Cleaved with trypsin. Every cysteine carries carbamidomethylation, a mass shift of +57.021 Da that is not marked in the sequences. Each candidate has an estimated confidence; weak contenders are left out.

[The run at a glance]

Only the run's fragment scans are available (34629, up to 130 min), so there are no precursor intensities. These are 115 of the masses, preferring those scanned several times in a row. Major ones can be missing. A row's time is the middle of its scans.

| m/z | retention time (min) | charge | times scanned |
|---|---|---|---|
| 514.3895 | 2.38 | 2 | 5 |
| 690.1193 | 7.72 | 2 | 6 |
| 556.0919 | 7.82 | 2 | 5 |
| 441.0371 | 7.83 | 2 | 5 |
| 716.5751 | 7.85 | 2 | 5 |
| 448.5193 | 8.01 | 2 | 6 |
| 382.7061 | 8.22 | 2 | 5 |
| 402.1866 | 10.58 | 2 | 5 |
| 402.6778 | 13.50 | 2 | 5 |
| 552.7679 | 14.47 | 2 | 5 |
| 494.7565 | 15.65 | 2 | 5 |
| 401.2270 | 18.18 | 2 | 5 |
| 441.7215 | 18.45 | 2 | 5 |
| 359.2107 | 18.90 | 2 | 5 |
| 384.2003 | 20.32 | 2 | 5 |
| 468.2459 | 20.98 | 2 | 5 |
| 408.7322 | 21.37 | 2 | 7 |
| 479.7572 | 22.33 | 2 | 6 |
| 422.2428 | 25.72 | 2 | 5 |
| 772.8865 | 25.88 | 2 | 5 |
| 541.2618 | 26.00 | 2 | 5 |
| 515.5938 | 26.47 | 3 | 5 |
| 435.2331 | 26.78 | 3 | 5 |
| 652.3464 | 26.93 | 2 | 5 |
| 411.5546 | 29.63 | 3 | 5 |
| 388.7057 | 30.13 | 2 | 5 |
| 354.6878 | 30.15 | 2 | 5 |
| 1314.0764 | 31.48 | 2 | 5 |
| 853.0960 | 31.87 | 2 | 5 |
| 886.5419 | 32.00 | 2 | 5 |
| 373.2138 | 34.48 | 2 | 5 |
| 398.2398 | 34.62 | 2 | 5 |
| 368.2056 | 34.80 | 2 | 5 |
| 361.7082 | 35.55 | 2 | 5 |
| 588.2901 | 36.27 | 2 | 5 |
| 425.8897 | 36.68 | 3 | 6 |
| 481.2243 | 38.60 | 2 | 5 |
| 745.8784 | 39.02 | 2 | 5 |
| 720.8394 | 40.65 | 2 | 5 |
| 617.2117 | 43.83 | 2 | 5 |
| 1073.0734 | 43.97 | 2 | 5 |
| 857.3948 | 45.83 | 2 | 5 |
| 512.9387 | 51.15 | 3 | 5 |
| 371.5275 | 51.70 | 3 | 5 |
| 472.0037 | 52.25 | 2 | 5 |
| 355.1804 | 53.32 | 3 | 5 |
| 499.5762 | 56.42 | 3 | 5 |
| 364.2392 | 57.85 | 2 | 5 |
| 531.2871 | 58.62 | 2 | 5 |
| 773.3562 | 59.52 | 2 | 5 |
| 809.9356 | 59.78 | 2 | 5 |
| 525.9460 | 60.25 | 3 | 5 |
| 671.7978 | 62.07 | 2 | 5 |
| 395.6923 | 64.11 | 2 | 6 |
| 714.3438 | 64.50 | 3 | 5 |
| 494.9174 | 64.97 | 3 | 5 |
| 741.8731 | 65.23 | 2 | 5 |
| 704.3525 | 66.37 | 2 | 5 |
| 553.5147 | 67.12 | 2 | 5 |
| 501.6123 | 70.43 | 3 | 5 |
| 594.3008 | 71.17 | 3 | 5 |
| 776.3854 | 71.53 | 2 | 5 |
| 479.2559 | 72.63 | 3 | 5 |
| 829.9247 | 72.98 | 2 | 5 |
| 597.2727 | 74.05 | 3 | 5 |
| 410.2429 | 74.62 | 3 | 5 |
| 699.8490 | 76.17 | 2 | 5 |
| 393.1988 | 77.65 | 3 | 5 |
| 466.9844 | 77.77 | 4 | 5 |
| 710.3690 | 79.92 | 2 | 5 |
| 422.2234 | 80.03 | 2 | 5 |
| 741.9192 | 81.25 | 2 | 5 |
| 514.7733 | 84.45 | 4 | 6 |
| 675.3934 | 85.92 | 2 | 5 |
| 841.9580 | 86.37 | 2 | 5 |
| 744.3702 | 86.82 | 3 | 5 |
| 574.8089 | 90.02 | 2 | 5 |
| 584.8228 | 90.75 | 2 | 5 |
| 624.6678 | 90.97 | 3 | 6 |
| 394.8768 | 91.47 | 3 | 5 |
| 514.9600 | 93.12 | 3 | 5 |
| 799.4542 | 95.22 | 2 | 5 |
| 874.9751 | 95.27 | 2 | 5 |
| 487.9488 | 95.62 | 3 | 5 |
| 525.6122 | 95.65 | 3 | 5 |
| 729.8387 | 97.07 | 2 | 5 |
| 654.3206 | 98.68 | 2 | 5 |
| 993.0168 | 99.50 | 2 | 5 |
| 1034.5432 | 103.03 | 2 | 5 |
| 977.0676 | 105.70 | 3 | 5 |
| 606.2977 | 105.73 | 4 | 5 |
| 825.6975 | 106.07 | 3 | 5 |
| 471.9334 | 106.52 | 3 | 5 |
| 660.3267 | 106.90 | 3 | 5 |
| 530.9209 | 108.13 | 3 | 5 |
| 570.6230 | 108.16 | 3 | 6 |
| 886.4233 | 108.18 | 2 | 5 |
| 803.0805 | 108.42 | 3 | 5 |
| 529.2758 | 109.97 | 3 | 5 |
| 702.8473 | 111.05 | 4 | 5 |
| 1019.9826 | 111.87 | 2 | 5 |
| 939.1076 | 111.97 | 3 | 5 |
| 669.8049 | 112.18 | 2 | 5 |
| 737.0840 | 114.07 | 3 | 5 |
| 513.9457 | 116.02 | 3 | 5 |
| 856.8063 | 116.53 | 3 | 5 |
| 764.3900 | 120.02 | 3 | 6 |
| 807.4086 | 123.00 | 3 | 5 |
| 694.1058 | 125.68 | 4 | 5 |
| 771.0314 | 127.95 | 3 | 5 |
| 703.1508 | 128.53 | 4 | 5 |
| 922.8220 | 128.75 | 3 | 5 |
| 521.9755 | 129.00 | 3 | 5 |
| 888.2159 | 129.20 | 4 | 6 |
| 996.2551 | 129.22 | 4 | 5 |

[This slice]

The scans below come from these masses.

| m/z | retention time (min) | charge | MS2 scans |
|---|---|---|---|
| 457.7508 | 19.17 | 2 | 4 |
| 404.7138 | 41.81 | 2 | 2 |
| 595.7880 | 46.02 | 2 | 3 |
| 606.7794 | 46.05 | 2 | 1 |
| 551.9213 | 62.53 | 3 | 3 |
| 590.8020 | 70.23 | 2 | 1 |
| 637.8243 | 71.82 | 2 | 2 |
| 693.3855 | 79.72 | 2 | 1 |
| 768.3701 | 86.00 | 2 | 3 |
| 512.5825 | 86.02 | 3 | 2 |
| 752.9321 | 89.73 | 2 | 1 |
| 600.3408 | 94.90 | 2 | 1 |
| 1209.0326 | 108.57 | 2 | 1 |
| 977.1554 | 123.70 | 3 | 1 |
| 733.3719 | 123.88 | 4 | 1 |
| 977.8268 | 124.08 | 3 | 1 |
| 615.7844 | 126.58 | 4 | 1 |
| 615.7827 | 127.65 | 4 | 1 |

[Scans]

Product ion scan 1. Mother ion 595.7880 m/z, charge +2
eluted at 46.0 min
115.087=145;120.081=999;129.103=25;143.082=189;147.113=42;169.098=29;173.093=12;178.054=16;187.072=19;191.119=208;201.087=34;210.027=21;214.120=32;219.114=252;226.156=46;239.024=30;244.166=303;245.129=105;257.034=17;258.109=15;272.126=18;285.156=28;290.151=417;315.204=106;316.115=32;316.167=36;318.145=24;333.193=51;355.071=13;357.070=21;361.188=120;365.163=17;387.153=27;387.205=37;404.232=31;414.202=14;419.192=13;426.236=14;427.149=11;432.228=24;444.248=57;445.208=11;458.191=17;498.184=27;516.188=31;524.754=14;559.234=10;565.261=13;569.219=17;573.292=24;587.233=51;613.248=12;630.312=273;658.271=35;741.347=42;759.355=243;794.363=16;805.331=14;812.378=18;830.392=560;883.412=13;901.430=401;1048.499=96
Suggested sequence: AAFAAEGEEAPK (0.99)
Assignments: {"imm(F)": 120.081, "y8": 830.392, "b3": 290.151, "y9": 901.430, "y2": 244.166, "y6": 630.312, "internal AF": 219.114, "y7": 759.355, "internal AF-CO": 191.119, "b2": 143.082, "a2": 115.087, "b4": 361.188, "y3": 315.204, "y10": 1048.499, "y4": 444.248, "a4": 333.193, "y2-H2O": 226.156, "y1": 147.113, "y7-H2O": 741.347, "internal AE": 201.087, "internal EGE": 316.115, "a5": 404.232, "internal AP": 169.098, "internal AEGE": 387.153, "y1-H2O": 129.103, "y5": 573.292, "b5": 432.228, "internal EG": 187.072, "internal AAE": 272.126, "y8-H2O": 812.378, "internal AEG": 258.109, "y10++": 524.754, "y4-H2O": 426.236, "y9-H2O": 883.412, "internal FAAE": 419.192, "internal AE-CO": 173.093}

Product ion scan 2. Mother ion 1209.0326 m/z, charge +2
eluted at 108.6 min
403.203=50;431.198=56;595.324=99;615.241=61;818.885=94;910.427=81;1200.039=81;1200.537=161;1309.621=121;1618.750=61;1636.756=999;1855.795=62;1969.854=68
Suggested sequence: QYGVDSMPETGENVAEDFSVSR (0.60)
Assignments: {"y15": 1636.756, "precursor-NH3++": 1200.537, "y12": 1309.621, "y5": 595.324, "y15++": 818.885, "y8": 910.427, "precursor-H2O++": 1200.039, "y18": 1969.854, "y15-H2O": 1618.750, "b4-NH3": 431.198}

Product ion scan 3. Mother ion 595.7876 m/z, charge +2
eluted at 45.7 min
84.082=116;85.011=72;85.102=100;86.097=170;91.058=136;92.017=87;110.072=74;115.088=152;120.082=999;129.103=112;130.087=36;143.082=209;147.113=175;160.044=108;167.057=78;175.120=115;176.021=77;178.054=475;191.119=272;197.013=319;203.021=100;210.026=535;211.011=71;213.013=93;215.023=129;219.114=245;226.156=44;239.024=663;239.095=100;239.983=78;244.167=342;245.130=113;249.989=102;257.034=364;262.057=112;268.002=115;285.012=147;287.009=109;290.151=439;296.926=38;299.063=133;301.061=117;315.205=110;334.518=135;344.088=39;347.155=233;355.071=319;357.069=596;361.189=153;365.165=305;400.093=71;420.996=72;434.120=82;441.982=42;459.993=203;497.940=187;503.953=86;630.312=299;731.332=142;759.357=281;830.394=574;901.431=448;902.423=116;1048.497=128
The same precursor as scan 1 and at about the same time. Recurring here: scan 1's y1, y2, y3, y6, y7, y8, y9 and y10.
Suggested sequence: AAFAAEGEEAPK (0.99)
Assignments: {"imm(F)": 120.082, "y8": 830.394, "y9": 901.431, "b3": 290.151, "y2": 244.167, "y6": 630.312, "y7": 759.357, "b2": 143.082, "y1": 147.113, "b4": 361.189, "a2": 115.088, "y10": 1048.497, "imm(K-NH3)": 84.082, "y1-H2O": 129.103, "y3": 315.205, "y2-H2O": 226.156, "y1-NH3": 130.087}

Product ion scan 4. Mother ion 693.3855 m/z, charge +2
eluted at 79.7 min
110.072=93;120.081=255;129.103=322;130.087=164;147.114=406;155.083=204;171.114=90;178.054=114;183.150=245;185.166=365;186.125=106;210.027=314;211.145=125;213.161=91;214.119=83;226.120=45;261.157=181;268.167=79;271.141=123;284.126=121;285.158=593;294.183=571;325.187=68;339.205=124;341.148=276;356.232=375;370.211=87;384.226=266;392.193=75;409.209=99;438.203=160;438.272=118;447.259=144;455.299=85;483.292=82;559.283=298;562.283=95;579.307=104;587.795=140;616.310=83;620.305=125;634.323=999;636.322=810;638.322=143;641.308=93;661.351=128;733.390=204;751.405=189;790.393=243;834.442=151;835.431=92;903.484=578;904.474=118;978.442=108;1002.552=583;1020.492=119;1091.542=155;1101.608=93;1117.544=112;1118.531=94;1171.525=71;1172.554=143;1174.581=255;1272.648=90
Suggested sequence: LGNVVIEVDSVNK (0.99)
Assignments: {"b3": 285.158, "y9": 1002.552, "y8": 903.484, "y1": 147.114, "a4": 356.232, "y1-H2O": 129.103, "b4": 384.226, "y7": 790.393, "y2": 261.157, "y1-NH3": 130.087, "y4": 447.259, "y6": 661.351, "internal GNV": 271.141, "y5": 562.283, "y10": 1101.608, "b2": 171.114, "internal GNVV": 370.211, "a5": 455.299, "b5": 483.292}

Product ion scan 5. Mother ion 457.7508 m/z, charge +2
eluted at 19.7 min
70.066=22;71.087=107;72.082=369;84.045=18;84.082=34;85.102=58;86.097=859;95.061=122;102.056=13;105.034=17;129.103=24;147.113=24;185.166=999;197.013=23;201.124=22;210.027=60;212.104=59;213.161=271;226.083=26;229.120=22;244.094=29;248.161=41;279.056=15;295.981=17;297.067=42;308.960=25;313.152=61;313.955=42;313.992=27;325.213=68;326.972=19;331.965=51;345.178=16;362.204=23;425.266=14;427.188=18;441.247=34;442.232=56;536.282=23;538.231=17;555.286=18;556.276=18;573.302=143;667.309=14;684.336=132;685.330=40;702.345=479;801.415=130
Suggested sequence: LVENPNTK (0.99)
Assignments: {"a2": 185.166, "imm(L/I)": 86.097, "y6": 702.345, "imm(V)": 72.082, "b2": 213.161, "y5": 573.302, "y6-H2O": 684.336, "y7": 801.415, "internal PNT": 313.152, "internal NP": 212.104, "y4-NH3": 442.232, "y2": 248.161, "imm(K-NH3)": 84.082, "y4-H2O": 441.247, "internal EN": 244.094, "internal EN-H2O": 226.083, "y1-H2O": 129.103, "y1": 147.113, "y3": 362.204, "internal VE": 229.120, "imm(P)": 70.066, "internal VE-CO": 201.124, "y5-H2O": 555.286, "y5-NH3": 556.276, "imm(E-H2O)": 84.045, "y3-NH3": 345.178, "imm(E)": 102.056}

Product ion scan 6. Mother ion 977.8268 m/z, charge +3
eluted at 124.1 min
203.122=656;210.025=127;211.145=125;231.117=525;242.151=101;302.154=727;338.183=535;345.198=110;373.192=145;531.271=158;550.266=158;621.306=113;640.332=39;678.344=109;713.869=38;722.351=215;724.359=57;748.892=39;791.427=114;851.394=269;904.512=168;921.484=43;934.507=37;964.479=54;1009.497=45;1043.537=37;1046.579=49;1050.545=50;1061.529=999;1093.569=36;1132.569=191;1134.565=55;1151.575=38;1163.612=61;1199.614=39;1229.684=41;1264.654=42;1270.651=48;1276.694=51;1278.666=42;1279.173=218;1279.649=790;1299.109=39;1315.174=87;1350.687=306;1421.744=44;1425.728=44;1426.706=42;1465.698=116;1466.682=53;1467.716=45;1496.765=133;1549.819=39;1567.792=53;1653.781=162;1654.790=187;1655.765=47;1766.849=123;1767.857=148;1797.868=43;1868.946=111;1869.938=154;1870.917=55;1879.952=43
Suggested sequence: MVAAPMAAGLHLISTGEFAPLETAPDYR with an M+2 precursor (0.99)
Assignments: {"y9": 1061.529, "b3": 302.154, "a2": 203.122, "y2": 338.183, "b2": 231.117, "y7": 851.394, "y6": 722.351, "y10": 1132.569, "y15 iso1": 1654.790, "y15": 1653.781, "y9++": 531.271, "y4": 550.266, "b19 iso1": 1869.938, "b4": 373.192, "internal PL": 211.145, "y13": 1465.698, "y5": 621.306, "b19": 1868.946, "a4": 345.198, "internal VAA": 242.151, "b12": 1163.612, "y8": 964.479, "b13": 1276.694, "y17": 1879.952}

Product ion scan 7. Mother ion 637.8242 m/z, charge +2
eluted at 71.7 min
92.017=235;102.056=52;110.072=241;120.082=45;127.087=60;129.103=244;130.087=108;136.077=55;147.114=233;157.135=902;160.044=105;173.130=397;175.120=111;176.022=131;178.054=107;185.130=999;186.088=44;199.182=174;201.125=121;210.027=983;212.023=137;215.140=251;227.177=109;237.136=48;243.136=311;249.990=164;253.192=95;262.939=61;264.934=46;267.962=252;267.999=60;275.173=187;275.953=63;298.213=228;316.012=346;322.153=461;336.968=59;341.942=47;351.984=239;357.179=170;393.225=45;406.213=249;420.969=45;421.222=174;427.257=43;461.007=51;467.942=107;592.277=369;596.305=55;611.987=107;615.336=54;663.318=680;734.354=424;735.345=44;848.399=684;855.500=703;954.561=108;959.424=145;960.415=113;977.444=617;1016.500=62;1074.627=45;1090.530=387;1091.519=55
Suggested sequence: ALLENAAGEMGAK (0.99)
Assignments: {"b2": 185.130, "a2": 157.135, "y9": 848.399, "y7": 663.318, "y10": 977.444, "y8": 734.354, "y11": 1090.530, "y6": 592.277, "internal LE": 243.136, "internal LE-CO": 215.140, "y4": 406.213, "y1-H2O": 129.103, "y1": 147.114, "b3": 298.213, "y3": 275.173, "internal LL-CO": 199.182, "internal LEN": 357.179, "y10-H2O": 959.424, "y2-NH3": 201.125, "y10-NH3": 960.415, "internal LL": 227.177, "y1-NH3": 130.087, "imm(E)": 102.056, "internal NA": 186.088, "b4": 427.257}

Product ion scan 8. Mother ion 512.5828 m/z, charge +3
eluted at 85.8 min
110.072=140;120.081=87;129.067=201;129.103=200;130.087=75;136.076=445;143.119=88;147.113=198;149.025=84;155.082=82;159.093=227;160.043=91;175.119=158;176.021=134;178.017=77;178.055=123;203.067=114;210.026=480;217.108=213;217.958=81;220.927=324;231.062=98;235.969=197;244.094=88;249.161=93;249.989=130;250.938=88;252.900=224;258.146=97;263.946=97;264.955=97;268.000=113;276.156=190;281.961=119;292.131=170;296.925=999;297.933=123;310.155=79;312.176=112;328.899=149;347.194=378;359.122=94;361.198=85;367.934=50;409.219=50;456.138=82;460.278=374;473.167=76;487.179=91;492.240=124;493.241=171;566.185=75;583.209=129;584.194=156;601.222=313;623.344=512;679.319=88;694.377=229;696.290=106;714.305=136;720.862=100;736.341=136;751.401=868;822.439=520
Suggested sequence: DDQQGGIAGAYLAEK (0.99)
Assignments: {"y7": 751.401, "y8": 822.439, "y5": 623.344, "imm(Y)": 136.076, "y3": 347.194, "y4": 460.278, "b6": 601.222, "y6": 694.377, "internal AG": 129.067, "y1-H2O": 129.103, "y1": 147.113, "y2": 276.156, "internal GAY": 292.131, "b6-NH3": 584.194, "b7": 714.305, "b6-H2O": 583.209, "a2": 203.067, "y5++": 312.176, "b2": 231.062, "y2-H2O": 258.146, "b3": 359.122, "b4": 487.179, "internal DQ": 244.094, "y1-NH3": 130.087}

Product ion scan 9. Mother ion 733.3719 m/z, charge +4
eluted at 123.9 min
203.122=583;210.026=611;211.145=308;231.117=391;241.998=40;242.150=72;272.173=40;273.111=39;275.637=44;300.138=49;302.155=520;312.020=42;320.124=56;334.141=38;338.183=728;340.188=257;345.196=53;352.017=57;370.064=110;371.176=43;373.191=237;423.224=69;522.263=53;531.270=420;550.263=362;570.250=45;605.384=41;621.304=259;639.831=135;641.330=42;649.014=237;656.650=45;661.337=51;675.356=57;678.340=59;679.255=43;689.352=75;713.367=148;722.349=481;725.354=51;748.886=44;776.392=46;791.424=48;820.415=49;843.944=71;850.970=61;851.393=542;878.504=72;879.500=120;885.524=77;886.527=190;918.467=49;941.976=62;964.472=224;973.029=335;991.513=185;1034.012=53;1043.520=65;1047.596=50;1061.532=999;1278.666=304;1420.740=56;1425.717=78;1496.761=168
Suggested sequence: MVAAPMAAGLHLISTGEFAPLETAPDYR with an M+1 precursor (0.90)
Assignments: {"y9": 1061.532, "y2": 338.183, "a2": 203.122, "y7": 851.393, "b3": 302.155, "y6": 722.349, "y9++": 531.270, "b2": 231.117, "y4": 550.263, "internal PL": 211.145, "y5": 621.304, "internal PLE": 340.188, "b4": 373.191, "y8": 964.472, "internal VAA": 242.150, "y9-H2O": 1043.520, "y9-H2O++": 522.263, "a4": 345.196, "b8-H2O": 725.354, "internal APM": 300.138, "y4++": 275.637, "internal AAPM": 371.176, "internal GEF": 334.141}

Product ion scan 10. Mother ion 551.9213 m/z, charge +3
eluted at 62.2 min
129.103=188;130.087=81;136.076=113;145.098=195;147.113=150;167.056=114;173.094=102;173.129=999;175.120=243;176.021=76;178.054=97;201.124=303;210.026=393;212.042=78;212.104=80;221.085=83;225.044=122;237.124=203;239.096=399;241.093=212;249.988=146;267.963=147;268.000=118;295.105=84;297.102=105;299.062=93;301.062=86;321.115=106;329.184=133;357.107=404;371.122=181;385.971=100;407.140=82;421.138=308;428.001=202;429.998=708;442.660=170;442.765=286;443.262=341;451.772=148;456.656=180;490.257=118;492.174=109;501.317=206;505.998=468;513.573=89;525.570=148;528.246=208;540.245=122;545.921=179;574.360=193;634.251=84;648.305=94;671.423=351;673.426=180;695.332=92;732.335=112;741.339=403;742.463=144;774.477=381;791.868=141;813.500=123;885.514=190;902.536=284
Suggested sequence: TYYIDHANSDEAVR (0.60)
Assignments: {"y1": 175.120, "a2": 237.124, "precursor-H2O+++": 545.921, "imm(Y)": 136.076, "y12++": 695.332}
Probable co-eluting peptide: SIQTVADKIK (2+), giving y1 147.113, b2 201.124, b3 329.184, y6 673.426, y7 774.477, y8 902.536

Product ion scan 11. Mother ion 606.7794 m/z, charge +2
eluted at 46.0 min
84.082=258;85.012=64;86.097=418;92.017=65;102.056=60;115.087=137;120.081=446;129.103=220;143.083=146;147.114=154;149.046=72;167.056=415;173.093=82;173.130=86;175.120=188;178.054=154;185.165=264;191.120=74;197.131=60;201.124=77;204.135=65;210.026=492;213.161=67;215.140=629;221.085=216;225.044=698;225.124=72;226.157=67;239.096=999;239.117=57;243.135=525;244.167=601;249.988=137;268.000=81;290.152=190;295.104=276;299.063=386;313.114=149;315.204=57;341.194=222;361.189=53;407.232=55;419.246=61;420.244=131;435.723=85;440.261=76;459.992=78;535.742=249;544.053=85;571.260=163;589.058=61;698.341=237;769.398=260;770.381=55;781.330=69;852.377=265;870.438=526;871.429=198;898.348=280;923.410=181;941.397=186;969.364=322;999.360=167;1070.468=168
Compared with scan 1, this peptide measures about 21.98 Da heavier. Recurring here: scan 1's b2, b3, b4, y1, y2 and y3. Moved by the same mass, divided by the ion's charge: scan 1's y7 to 781.330, y8 to 852.377, y9 to 923.410, y10 to 1070.468, y10++ to 535.742.
Suggested sequence: AAFAAEGEEAPK plus a sodium ion in place of a proton (+21.982 Da), site not determined (0.90)
Assignments: {"y2": 244.167, "imm(F)": 120.081, "b9": 898.348, "y8": 852.377, "imm(K-NH3)": 84.082, "y10++": 535.742, "y1-H2O": 129.103, "b3": 290.152, "y9": 923.410, "y10": 1070.468, "y11++": 571.260, "y1": 147.114, "b2": 143.083, "a2": 115.087, "y7": 781.330, "y2-H2O": 226.157, "imm(E)": 102.056, "y3": 315.204, "b4": 361.189}

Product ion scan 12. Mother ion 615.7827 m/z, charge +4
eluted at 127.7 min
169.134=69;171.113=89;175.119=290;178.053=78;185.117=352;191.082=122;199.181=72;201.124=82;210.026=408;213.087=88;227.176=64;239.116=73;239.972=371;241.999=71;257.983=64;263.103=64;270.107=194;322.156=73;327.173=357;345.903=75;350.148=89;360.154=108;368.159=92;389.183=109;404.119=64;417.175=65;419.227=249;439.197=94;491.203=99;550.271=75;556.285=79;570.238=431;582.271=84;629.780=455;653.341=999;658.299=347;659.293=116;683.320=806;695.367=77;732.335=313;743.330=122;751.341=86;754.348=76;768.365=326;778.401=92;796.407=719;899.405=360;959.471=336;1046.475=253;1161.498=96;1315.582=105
Suggested sequence: THEAMLLYWGPDFMDPHSNAK (0.99)
Assignments: {"y6": 653.341, "b6": 683.320, "b7": 796.407, "y11++": 629.780, "b5": 570.238, "y8": 899.405, "y6++": 327.173, "y12++": 658.299, "b8": 959.471, "y7": 768.365, "y9": 1046.475, "y4": 419.227, "internal PDF": 360.154, "y12": 1315.582, "y10": 1161.498, "b4": 439.197, "b3": 368.159, "b7-H2O": 778.401, "b3-H2O": 350.148, "internal PD": 213.087, "y13++": 751.341, "y2-NH3": 201.124, "y5": 556.285, "b2": 239.116, "internal LL-CO": 199.181, "internal DF": 263.103, "internal LL": 227.176}

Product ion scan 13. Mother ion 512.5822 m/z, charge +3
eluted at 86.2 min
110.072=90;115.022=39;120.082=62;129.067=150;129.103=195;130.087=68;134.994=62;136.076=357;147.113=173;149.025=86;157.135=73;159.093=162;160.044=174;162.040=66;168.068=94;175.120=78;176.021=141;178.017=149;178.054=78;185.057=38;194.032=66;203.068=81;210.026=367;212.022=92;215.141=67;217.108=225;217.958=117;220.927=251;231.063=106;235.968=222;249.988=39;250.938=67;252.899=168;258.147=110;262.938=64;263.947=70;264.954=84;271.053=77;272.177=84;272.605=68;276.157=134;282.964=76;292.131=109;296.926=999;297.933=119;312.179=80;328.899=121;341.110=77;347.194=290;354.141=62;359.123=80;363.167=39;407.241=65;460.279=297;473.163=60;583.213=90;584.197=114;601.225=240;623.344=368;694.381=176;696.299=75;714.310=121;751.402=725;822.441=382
The same precursor as scan 8 and at about the same time. Shared peaks include that scan's y2, y3, y4, y5, y5++, y6, y7 and y8.
Suggested sequence: DDQQGGIAGAYLAEK (0.99)
Assignments: {"y7": 751.402, "y8": 822.441, "y5": 623.344, "imm(Y)": 136.076, "y4": 460.279, "y3": 347.194, "b6": 601.225, "y1-H2O": 129.103, "y6": 694.381, "y1": 147.113, "internal AG": 129.067, "y2": 276.157, "b7": 714.310, "b6-NH3": 584.197, "y2-H2O": 258.147, "internal GAY": 292.131, "b2": 231.063, "b6-H2O": 583.213, "a2": 203.068, "b3": 359.123, "y5++": 312.179, "b3-H2O": 341.110, "b7-H2O": 696.299, "y1-NH3": 130.087, "internal AGAY": 363.167}

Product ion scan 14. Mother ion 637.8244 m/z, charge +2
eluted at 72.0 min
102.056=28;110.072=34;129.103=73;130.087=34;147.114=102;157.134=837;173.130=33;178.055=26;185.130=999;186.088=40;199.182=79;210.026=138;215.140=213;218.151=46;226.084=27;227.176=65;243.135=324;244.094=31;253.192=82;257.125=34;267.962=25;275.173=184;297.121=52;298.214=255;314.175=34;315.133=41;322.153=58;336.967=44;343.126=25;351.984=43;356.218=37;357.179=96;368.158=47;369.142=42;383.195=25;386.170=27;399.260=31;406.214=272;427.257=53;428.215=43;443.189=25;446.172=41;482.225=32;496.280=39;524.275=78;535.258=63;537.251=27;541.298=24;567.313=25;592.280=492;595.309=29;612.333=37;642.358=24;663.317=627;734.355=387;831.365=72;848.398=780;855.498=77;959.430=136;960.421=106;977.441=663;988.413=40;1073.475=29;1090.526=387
The same precursor as scan 7 and at about the same time. Shared peaks include that scan's y3, y4, y6, y7, y8, y9, y10 and y11.
Suggested sequence: ALLENAAGEMGAK (0.99)
Assignments: {"b2": 185.130, "a2": 157.134, "y9": 848.398, "y10": 977.441, "y7": 663.317, "y6": 592.280, "y8": 734.355, "y11": 1090.526, "internal LE": 243.135, "y4": 406.214, "b3": 298.214, "internal LE-CO": 215.140, "y3": 275.173, "y10-H2O": 959.430, "y10-NH3": 960.421, "y1": 147.114, "internal LEN": 357.179, "internal LL-CO": 199.182, "b5-NH3": 524.275, "y1-H2O": 129.103, "y9-NH3": 831.365, "internal LL": 227.176, "y5": 535.258, "b4": 427.257, "internal ENA-H2O": 297.121, "y2": 218.151, "internal LENA": 428.215, "internal ENA": 315.133, "internal NA": 186.088, "internal LLE": 356.218, "b6": 612.333, "y1-NH3": 130.087, "internal NAA": 257.125, "a4": 399.260, "internal EN": 244.094, "b6-NH3": 595.309, "imm(E)": 102.056, "internal EN-H2O": 226.084, "y11-NH3++": 537.251, "internal ENAA": 386.170, "b5": 541.298}

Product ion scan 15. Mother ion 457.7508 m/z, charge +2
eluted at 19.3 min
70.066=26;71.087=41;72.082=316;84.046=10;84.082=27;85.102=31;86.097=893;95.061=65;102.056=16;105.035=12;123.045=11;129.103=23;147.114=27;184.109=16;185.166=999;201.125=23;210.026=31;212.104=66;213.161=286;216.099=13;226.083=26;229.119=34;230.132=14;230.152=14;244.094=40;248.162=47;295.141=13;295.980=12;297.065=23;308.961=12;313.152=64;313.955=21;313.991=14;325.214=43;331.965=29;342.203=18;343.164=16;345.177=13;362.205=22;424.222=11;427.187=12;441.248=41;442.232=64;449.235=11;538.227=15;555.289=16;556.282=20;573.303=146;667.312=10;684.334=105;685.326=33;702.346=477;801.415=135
The same precursor as scan 5 and at about the same time. The peaks in common include that scan's b2, y1, y2, y3, y5, y6 and y7.
Suggested sequence: LVENPNTK (0.99)
Assignments: {"a2": 185.166, "imm(L/I)": 86.097, "y6": 702.346, "imm(V)": 72.082, "b2": 213.161, "y5": 573.303, "y7": 801.415, "y6-H2O": 684.334, "internal NP": 212.104, "y4-NH3": 442.232, "internal PNT": 313.152, "y2": 248.162, "y4-H2O": 441.248, "internal EN": 244.094, "internal VE": 229.119, "imm(K-NH3)": 84.082, "y1": 147.114, "imm(P)": 70.066, "internal EN-H2O": 226.083, "y1-H2O": 129.103, "internal VE-CO": 201.125, "y3": 362.205, "b3": 342.203, "imm(E)": 102.056, "internal NP-CO": 184.109, "y6-NH3++": 343.164, "y5-H2O": 555.289, "y2-H2O": 230.152, "y4++": 230.132, "internal PNT-H2O": 295.141, "y3-NH3": 345.177, "internal NT": 216.099, "precursor-NH3++": 449.235, "imm(E-H2O)": 84.046}

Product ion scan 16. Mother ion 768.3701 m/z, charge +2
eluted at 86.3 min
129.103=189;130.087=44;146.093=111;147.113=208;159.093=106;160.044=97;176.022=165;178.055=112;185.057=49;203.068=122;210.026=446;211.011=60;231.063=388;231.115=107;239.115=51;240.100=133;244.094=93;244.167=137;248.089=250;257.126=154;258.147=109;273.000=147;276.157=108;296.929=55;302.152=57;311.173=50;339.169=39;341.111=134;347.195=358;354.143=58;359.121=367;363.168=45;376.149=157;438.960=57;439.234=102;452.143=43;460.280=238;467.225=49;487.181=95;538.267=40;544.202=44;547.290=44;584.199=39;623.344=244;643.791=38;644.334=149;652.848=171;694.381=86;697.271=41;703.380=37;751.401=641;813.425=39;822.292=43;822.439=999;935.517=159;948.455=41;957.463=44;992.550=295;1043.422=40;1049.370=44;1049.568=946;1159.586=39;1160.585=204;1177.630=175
The same neutral mass as scan 13, at another charge and at about the same time. Recurring here: scan 13's y1, y2, y3, y4, y5, y6, y7 and y8.
Suggested sequence: DDQQGGIAGAYLAEK (0.99)
Assignments: {"y8": 822.439, "y11": 1049.568, "y7": 751.401, "b2": 231.063, "b3": 359.121, "y3": 347.195, "y10": 992.550, "y5": 623.344, "y4": 460.280, "y1": 147.113, "y1-H2O": 129.103, "y12": 1177.630, "y9": 935.517, "internal QQ": 257.126, "y13-H2O++": 644.334, "b3-H2O": 341.111, "a2": 203.068, "y2-H2O": 258.147, "y2": 276.157, "b4": 487.181, "internal DQ": 244.094, "y6": 694.381, "internal AGAY": 363.168, "y1-NH3": 130.087, "b5": 544.202, "b6-NH3": 584.199}

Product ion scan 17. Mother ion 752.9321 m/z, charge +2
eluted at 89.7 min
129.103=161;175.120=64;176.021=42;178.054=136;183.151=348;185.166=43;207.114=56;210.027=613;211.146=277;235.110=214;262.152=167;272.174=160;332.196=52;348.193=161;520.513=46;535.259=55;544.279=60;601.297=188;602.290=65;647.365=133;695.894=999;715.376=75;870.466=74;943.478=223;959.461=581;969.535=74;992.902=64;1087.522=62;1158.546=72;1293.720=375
Suggested sequence: unidentified

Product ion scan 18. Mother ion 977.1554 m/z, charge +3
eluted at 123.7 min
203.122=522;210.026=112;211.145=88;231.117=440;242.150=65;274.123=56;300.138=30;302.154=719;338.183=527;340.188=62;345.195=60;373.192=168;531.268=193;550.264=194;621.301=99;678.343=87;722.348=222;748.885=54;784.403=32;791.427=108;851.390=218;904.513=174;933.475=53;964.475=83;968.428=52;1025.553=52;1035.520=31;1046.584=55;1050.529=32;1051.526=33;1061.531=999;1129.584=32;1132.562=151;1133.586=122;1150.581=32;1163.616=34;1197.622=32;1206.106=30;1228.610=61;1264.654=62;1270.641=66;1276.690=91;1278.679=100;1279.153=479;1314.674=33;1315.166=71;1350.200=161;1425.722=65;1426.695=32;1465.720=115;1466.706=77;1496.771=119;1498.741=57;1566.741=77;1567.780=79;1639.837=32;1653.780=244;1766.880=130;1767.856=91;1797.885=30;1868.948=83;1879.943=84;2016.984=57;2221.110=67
Suggested sequence: MVAAPMAAGLHLISTGEFAPLETAPDYR (0.99)
Assignments: {"y9": 1061.531, "b3": 302.154, "y2": 338.183, "a2": 203.122, "y24++": 1279.153, "b2": 231.117, "y15": 1653.780, "y6": 722.348, "y7": 851.390, "y4": 550.264, "y9++": 531.268, "b4": 373.192, "y26++": 1350.200, "y10": 1132.562, "y16": 1766.880, "y13": 1465.720, "y5": 621.301, "b13": 1276.690, "internal PL": 211.145, "y17": 1879.943, "b19": 1868.948, "y8": 964.475, "y14": 1566.741, "y25++ iso1": 1315.166, "y24-NH3++": 1270.641, "internal VAA": 242.150, "internal PLE": 340.188, "a4": 345.195, "y18": 2016.984, "internal MAA": 274.123, "y27+++": 933.475, "b12": 1163.616, "b11 iso1": 1051.526, "y25++": 1314.674, "b11": 1050.529, "y21++": 1129.584, "internal APM": 300.138, "b18": 1797.885}

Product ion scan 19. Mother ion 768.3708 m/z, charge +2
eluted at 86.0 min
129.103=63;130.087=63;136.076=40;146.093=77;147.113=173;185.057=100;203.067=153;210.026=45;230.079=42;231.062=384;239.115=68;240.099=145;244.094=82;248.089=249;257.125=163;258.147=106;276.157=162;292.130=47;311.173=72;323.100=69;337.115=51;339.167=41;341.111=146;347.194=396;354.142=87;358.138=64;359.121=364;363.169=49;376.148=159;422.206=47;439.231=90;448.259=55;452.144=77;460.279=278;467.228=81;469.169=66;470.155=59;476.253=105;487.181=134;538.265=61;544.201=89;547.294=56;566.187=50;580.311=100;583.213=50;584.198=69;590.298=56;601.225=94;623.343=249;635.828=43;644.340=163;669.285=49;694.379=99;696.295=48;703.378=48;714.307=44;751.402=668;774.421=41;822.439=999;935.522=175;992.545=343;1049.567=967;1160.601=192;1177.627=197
The same neutral mass as scan 8, in a different charge state and at about the same time. Shared peaks include scan 8's y1, y2, y3, y4, y5, y6, y7 and y8.
Suggested sequence: DDQQGGIAGAYLAEK (0.99)
Assignments: {"y8": 822.439, "y11": 1049.567, "y7": 751.402, "y3": 347.194, "b2": 231.062, "b3": 359.121, "y10": 992.545, "y4": 460.279, "y5": 623.343, "y12": 1177.627, "y12-NH3": 1160.601, "y9": 935.522, "y1": 147.113, "y13-H2O++": 644.340, "internal QQ": 257.125, "y2": 276.157, "a2": 203.067, "b3-H2O": 341.111, "b4": 487.181, "y2-H2O": 258.147, "y12-H2O++": 580.311, "y6": 694.379, "b6": 601.225, "b5": 544.201, "internal DQ": 244.094, "b6-NH3": 584.198, "b4-H2O": 469.169, "y1-H2O": 129.103, "y1-NH3": 130.087, "b4-NH3": 470.155, "b6-H2O": 583.213, "internal AGAY": 363.169, "b7-H2O": 696.295, "internal GAY": 292.130, "b7": 714.307, "imm(Y)": 136.076}

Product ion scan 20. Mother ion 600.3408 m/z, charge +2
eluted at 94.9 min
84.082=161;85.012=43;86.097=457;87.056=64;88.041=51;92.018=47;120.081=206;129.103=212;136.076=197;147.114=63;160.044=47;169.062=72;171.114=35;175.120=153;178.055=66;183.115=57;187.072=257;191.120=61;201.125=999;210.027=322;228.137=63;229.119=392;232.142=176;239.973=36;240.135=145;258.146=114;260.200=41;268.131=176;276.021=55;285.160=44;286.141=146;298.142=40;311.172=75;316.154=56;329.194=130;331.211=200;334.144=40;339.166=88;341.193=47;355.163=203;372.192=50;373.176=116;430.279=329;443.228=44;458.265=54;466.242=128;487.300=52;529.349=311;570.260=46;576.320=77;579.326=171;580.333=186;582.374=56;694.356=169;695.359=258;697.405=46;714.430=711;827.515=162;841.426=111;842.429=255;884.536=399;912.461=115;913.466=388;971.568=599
Suggested sequence: DLSGLNAVVVGR (0.99)
Assignments: {"a2": 201.125, "y7": 714.430, "y10": 971.568, "imm(L/I)": 86.097, "y9": 884.536, "b2": 229.119, "y4": 430.279, "y5": 529.349, "b4-H2O": 355.163, "y3": 331.211, "y2": 232.142, "y8": 827.515, "y1": 175.120, "internal LSG-H2O": 240.135, "b4": 373.176, "internal LSG": 258.146, "imm(N)": 87.056, "internal LN": 228.137, "b3": 316.154, "a1": 88.041, "internal SGLN": 372.192, "y7-NH3": 697.405, "internal GLN": 285.160, "b3-H2O": 298.142, "internal GL": 171.114}
Probable co-eluting peptide: EGVAFDIGAYR (2+), giving b2 187.072, b3 286.141, y4 466.242, y5 579.326, y6 694.356, y7 841.426, y8 912.461

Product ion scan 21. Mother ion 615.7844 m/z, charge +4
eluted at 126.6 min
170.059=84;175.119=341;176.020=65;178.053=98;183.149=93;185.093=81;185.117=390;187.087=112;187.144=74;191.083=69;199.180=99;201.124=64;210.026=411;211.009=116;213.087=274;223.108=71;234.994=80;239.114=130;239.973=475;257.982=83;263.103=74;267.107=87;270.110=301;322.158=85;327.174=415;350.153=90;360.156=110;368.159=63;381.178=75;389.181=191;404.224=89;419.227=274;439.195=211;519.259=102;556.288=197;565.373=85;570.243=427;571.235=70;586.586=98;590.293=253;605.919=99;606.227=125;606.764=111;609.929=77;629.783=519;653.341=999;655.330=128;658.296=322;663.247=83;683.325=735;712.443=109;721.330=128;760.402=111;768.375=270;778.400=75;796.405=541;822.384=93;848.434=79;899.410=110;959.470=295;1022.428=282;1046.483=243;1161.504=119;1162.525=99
Same precursor as scan 12. Shared peaks include scan 12's y6, y6++, y7, y8, y9, y10, y11++ and y12++.
Suggested sequence: THEAMLLYWGPDFMDPHSNAK (0.99)
Assignments: {"y6": 653.341, "b6": 683.325, "b7": 796.405, "y11++": 629.783, "b5": 570.243, "y6++": 327.174, "y12++": 658.296, "internal GPD": 270.110, "b8": 959.470, "internal PD": 213.087, "y4": 419.227, "y7": 768.375, "y9": 1046.483, "b4": 439.195, "y5": 556.288, "b2": 239.114, "a6": 655.330, "internal PDFMD": 606.227, "y10": 1161.504, "internal PDF": 360.156, "y8": 899.410, "b3-H2O": 350.153, "internal PD-CO": 185.093, "b7-H2O": 778.400, "internal DF": 263.103, "y2-NH3": 201.124, "b3": 368.159}

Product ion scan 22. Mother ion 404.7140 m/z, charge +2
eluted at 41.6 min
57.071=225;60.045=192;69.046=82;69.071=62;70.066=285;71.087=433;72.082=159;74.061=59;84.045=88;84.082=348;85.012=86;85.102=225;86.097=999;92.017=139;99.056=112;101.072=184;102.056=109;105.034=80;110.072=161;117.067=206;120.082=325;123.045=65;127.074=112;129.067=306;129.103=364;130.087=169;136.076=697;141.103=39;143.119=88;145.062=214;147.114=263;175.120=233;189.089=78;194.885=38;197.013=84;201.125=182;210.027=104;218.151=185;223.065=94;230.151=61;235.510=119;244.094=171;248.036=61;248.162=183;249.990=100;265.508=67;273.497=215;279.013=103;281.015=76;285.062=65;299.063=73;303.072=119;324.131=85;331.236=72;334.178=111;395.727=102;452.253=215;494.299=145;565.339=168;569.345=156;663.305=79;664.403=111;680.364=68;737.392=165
Suggested sequence: AGDIGFTK (0.99)
Assignments: {"imm(L/I)": 86.097, "y1-H2O": 129.103, "imm(K-NH3)": 84.082, "imm(F)": 120.082, "b2": 129.067, "y1": 147.114, "y4": 452.253, "a2": 101.072, "y2": 248.162, "b3": 244.094, "y1-NH3": 130.087, "y5": 565.339, "y7": 737.392, "y6": 680.364, "y2-H2O": 230.151, "imm(T)": 74.061}

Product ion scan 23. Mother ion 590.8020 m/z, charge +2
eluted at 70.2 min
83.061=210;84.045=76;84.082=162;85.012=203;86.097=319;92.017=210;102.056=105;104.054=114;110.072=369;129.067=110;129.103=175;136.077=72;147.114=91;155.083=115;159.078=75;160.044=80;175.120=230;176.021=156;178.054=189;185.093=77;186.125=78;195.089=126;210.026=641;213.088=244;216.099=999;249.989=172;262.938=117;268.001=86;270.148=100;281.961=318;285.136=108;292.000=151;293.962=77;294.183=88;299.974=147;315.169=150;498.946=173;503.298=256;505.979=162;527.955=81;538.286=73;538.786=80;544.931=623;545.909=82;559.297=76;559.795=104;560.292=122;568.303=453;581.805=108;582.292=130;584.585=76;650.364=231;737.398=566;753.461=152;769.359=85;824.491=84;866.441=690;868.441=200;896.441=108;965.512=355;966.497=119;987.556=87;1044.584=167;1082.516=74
Suggested sequence: TNVESFGLTGR (0.99)
Assignments: {"b2": 216.099, "y8": 866.441, "y7": 737.398, "y9": 965.512, "imm(L/I)": 86.097, "y5": 503.298, "y6": 650.364, "y1": 175.120, "b3": 315.169, "precursor-NH3++": 582.292, "precursor-H2O++": 581.805, "imm(E)": 102.056, "imm(E-H2O)": 84.045}

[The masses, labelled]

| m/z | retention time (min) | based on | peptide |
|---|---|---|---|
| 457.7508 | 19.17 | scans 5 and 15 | LVENPNTK |
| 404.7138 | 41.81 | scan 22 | AGDIGFTK |
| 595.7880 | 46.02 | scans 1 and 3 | AAFAAEGEEAPK |
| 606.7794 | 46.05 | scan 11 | AAFAAEGEEAPK with a sodium ion in place of a proton (+21.982 Da) (unlocalised) |
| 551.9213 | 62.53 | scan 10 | TYYIDHANSDEAVR (uncertain) |
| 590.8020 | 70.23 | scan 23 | TNVESFGLTGR |
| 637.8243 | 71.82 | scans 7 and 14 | ALLENAAGEMGAK |
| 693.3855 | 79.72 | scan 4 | LGNVVIEVDSVNK |
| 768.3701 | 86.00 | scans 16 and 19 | DDQQGGIAGAYLAEK |
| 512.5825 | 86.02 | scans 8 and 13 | DDQQGGIAGAYLAEK |
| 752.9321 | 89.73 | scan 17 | unassigned |
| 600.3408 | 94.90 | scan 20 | DLSGLNAVVVGR |
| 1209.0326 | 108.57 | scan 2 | QYGVDSMPETGENVAEDFSVSR (uncertain) |
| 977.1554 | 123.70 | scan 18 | MVAAPMAAGLHLISTGEFAPLETAPDYR |
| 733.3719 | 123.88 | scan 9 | MVAAPMAAGLHLISTGEFAPLETAPDYR with an M+1 precursor |
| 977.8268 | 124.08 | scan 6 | MVAAPMAAGLHLISTGEFAPLETAPDYR with an M+2 precursor |
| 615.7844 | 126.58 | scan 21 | THEAMLLYWGPDFMDPHSNAK |
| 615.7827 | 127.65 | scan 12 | THEAMLLYWGPDFMDPHSNAK |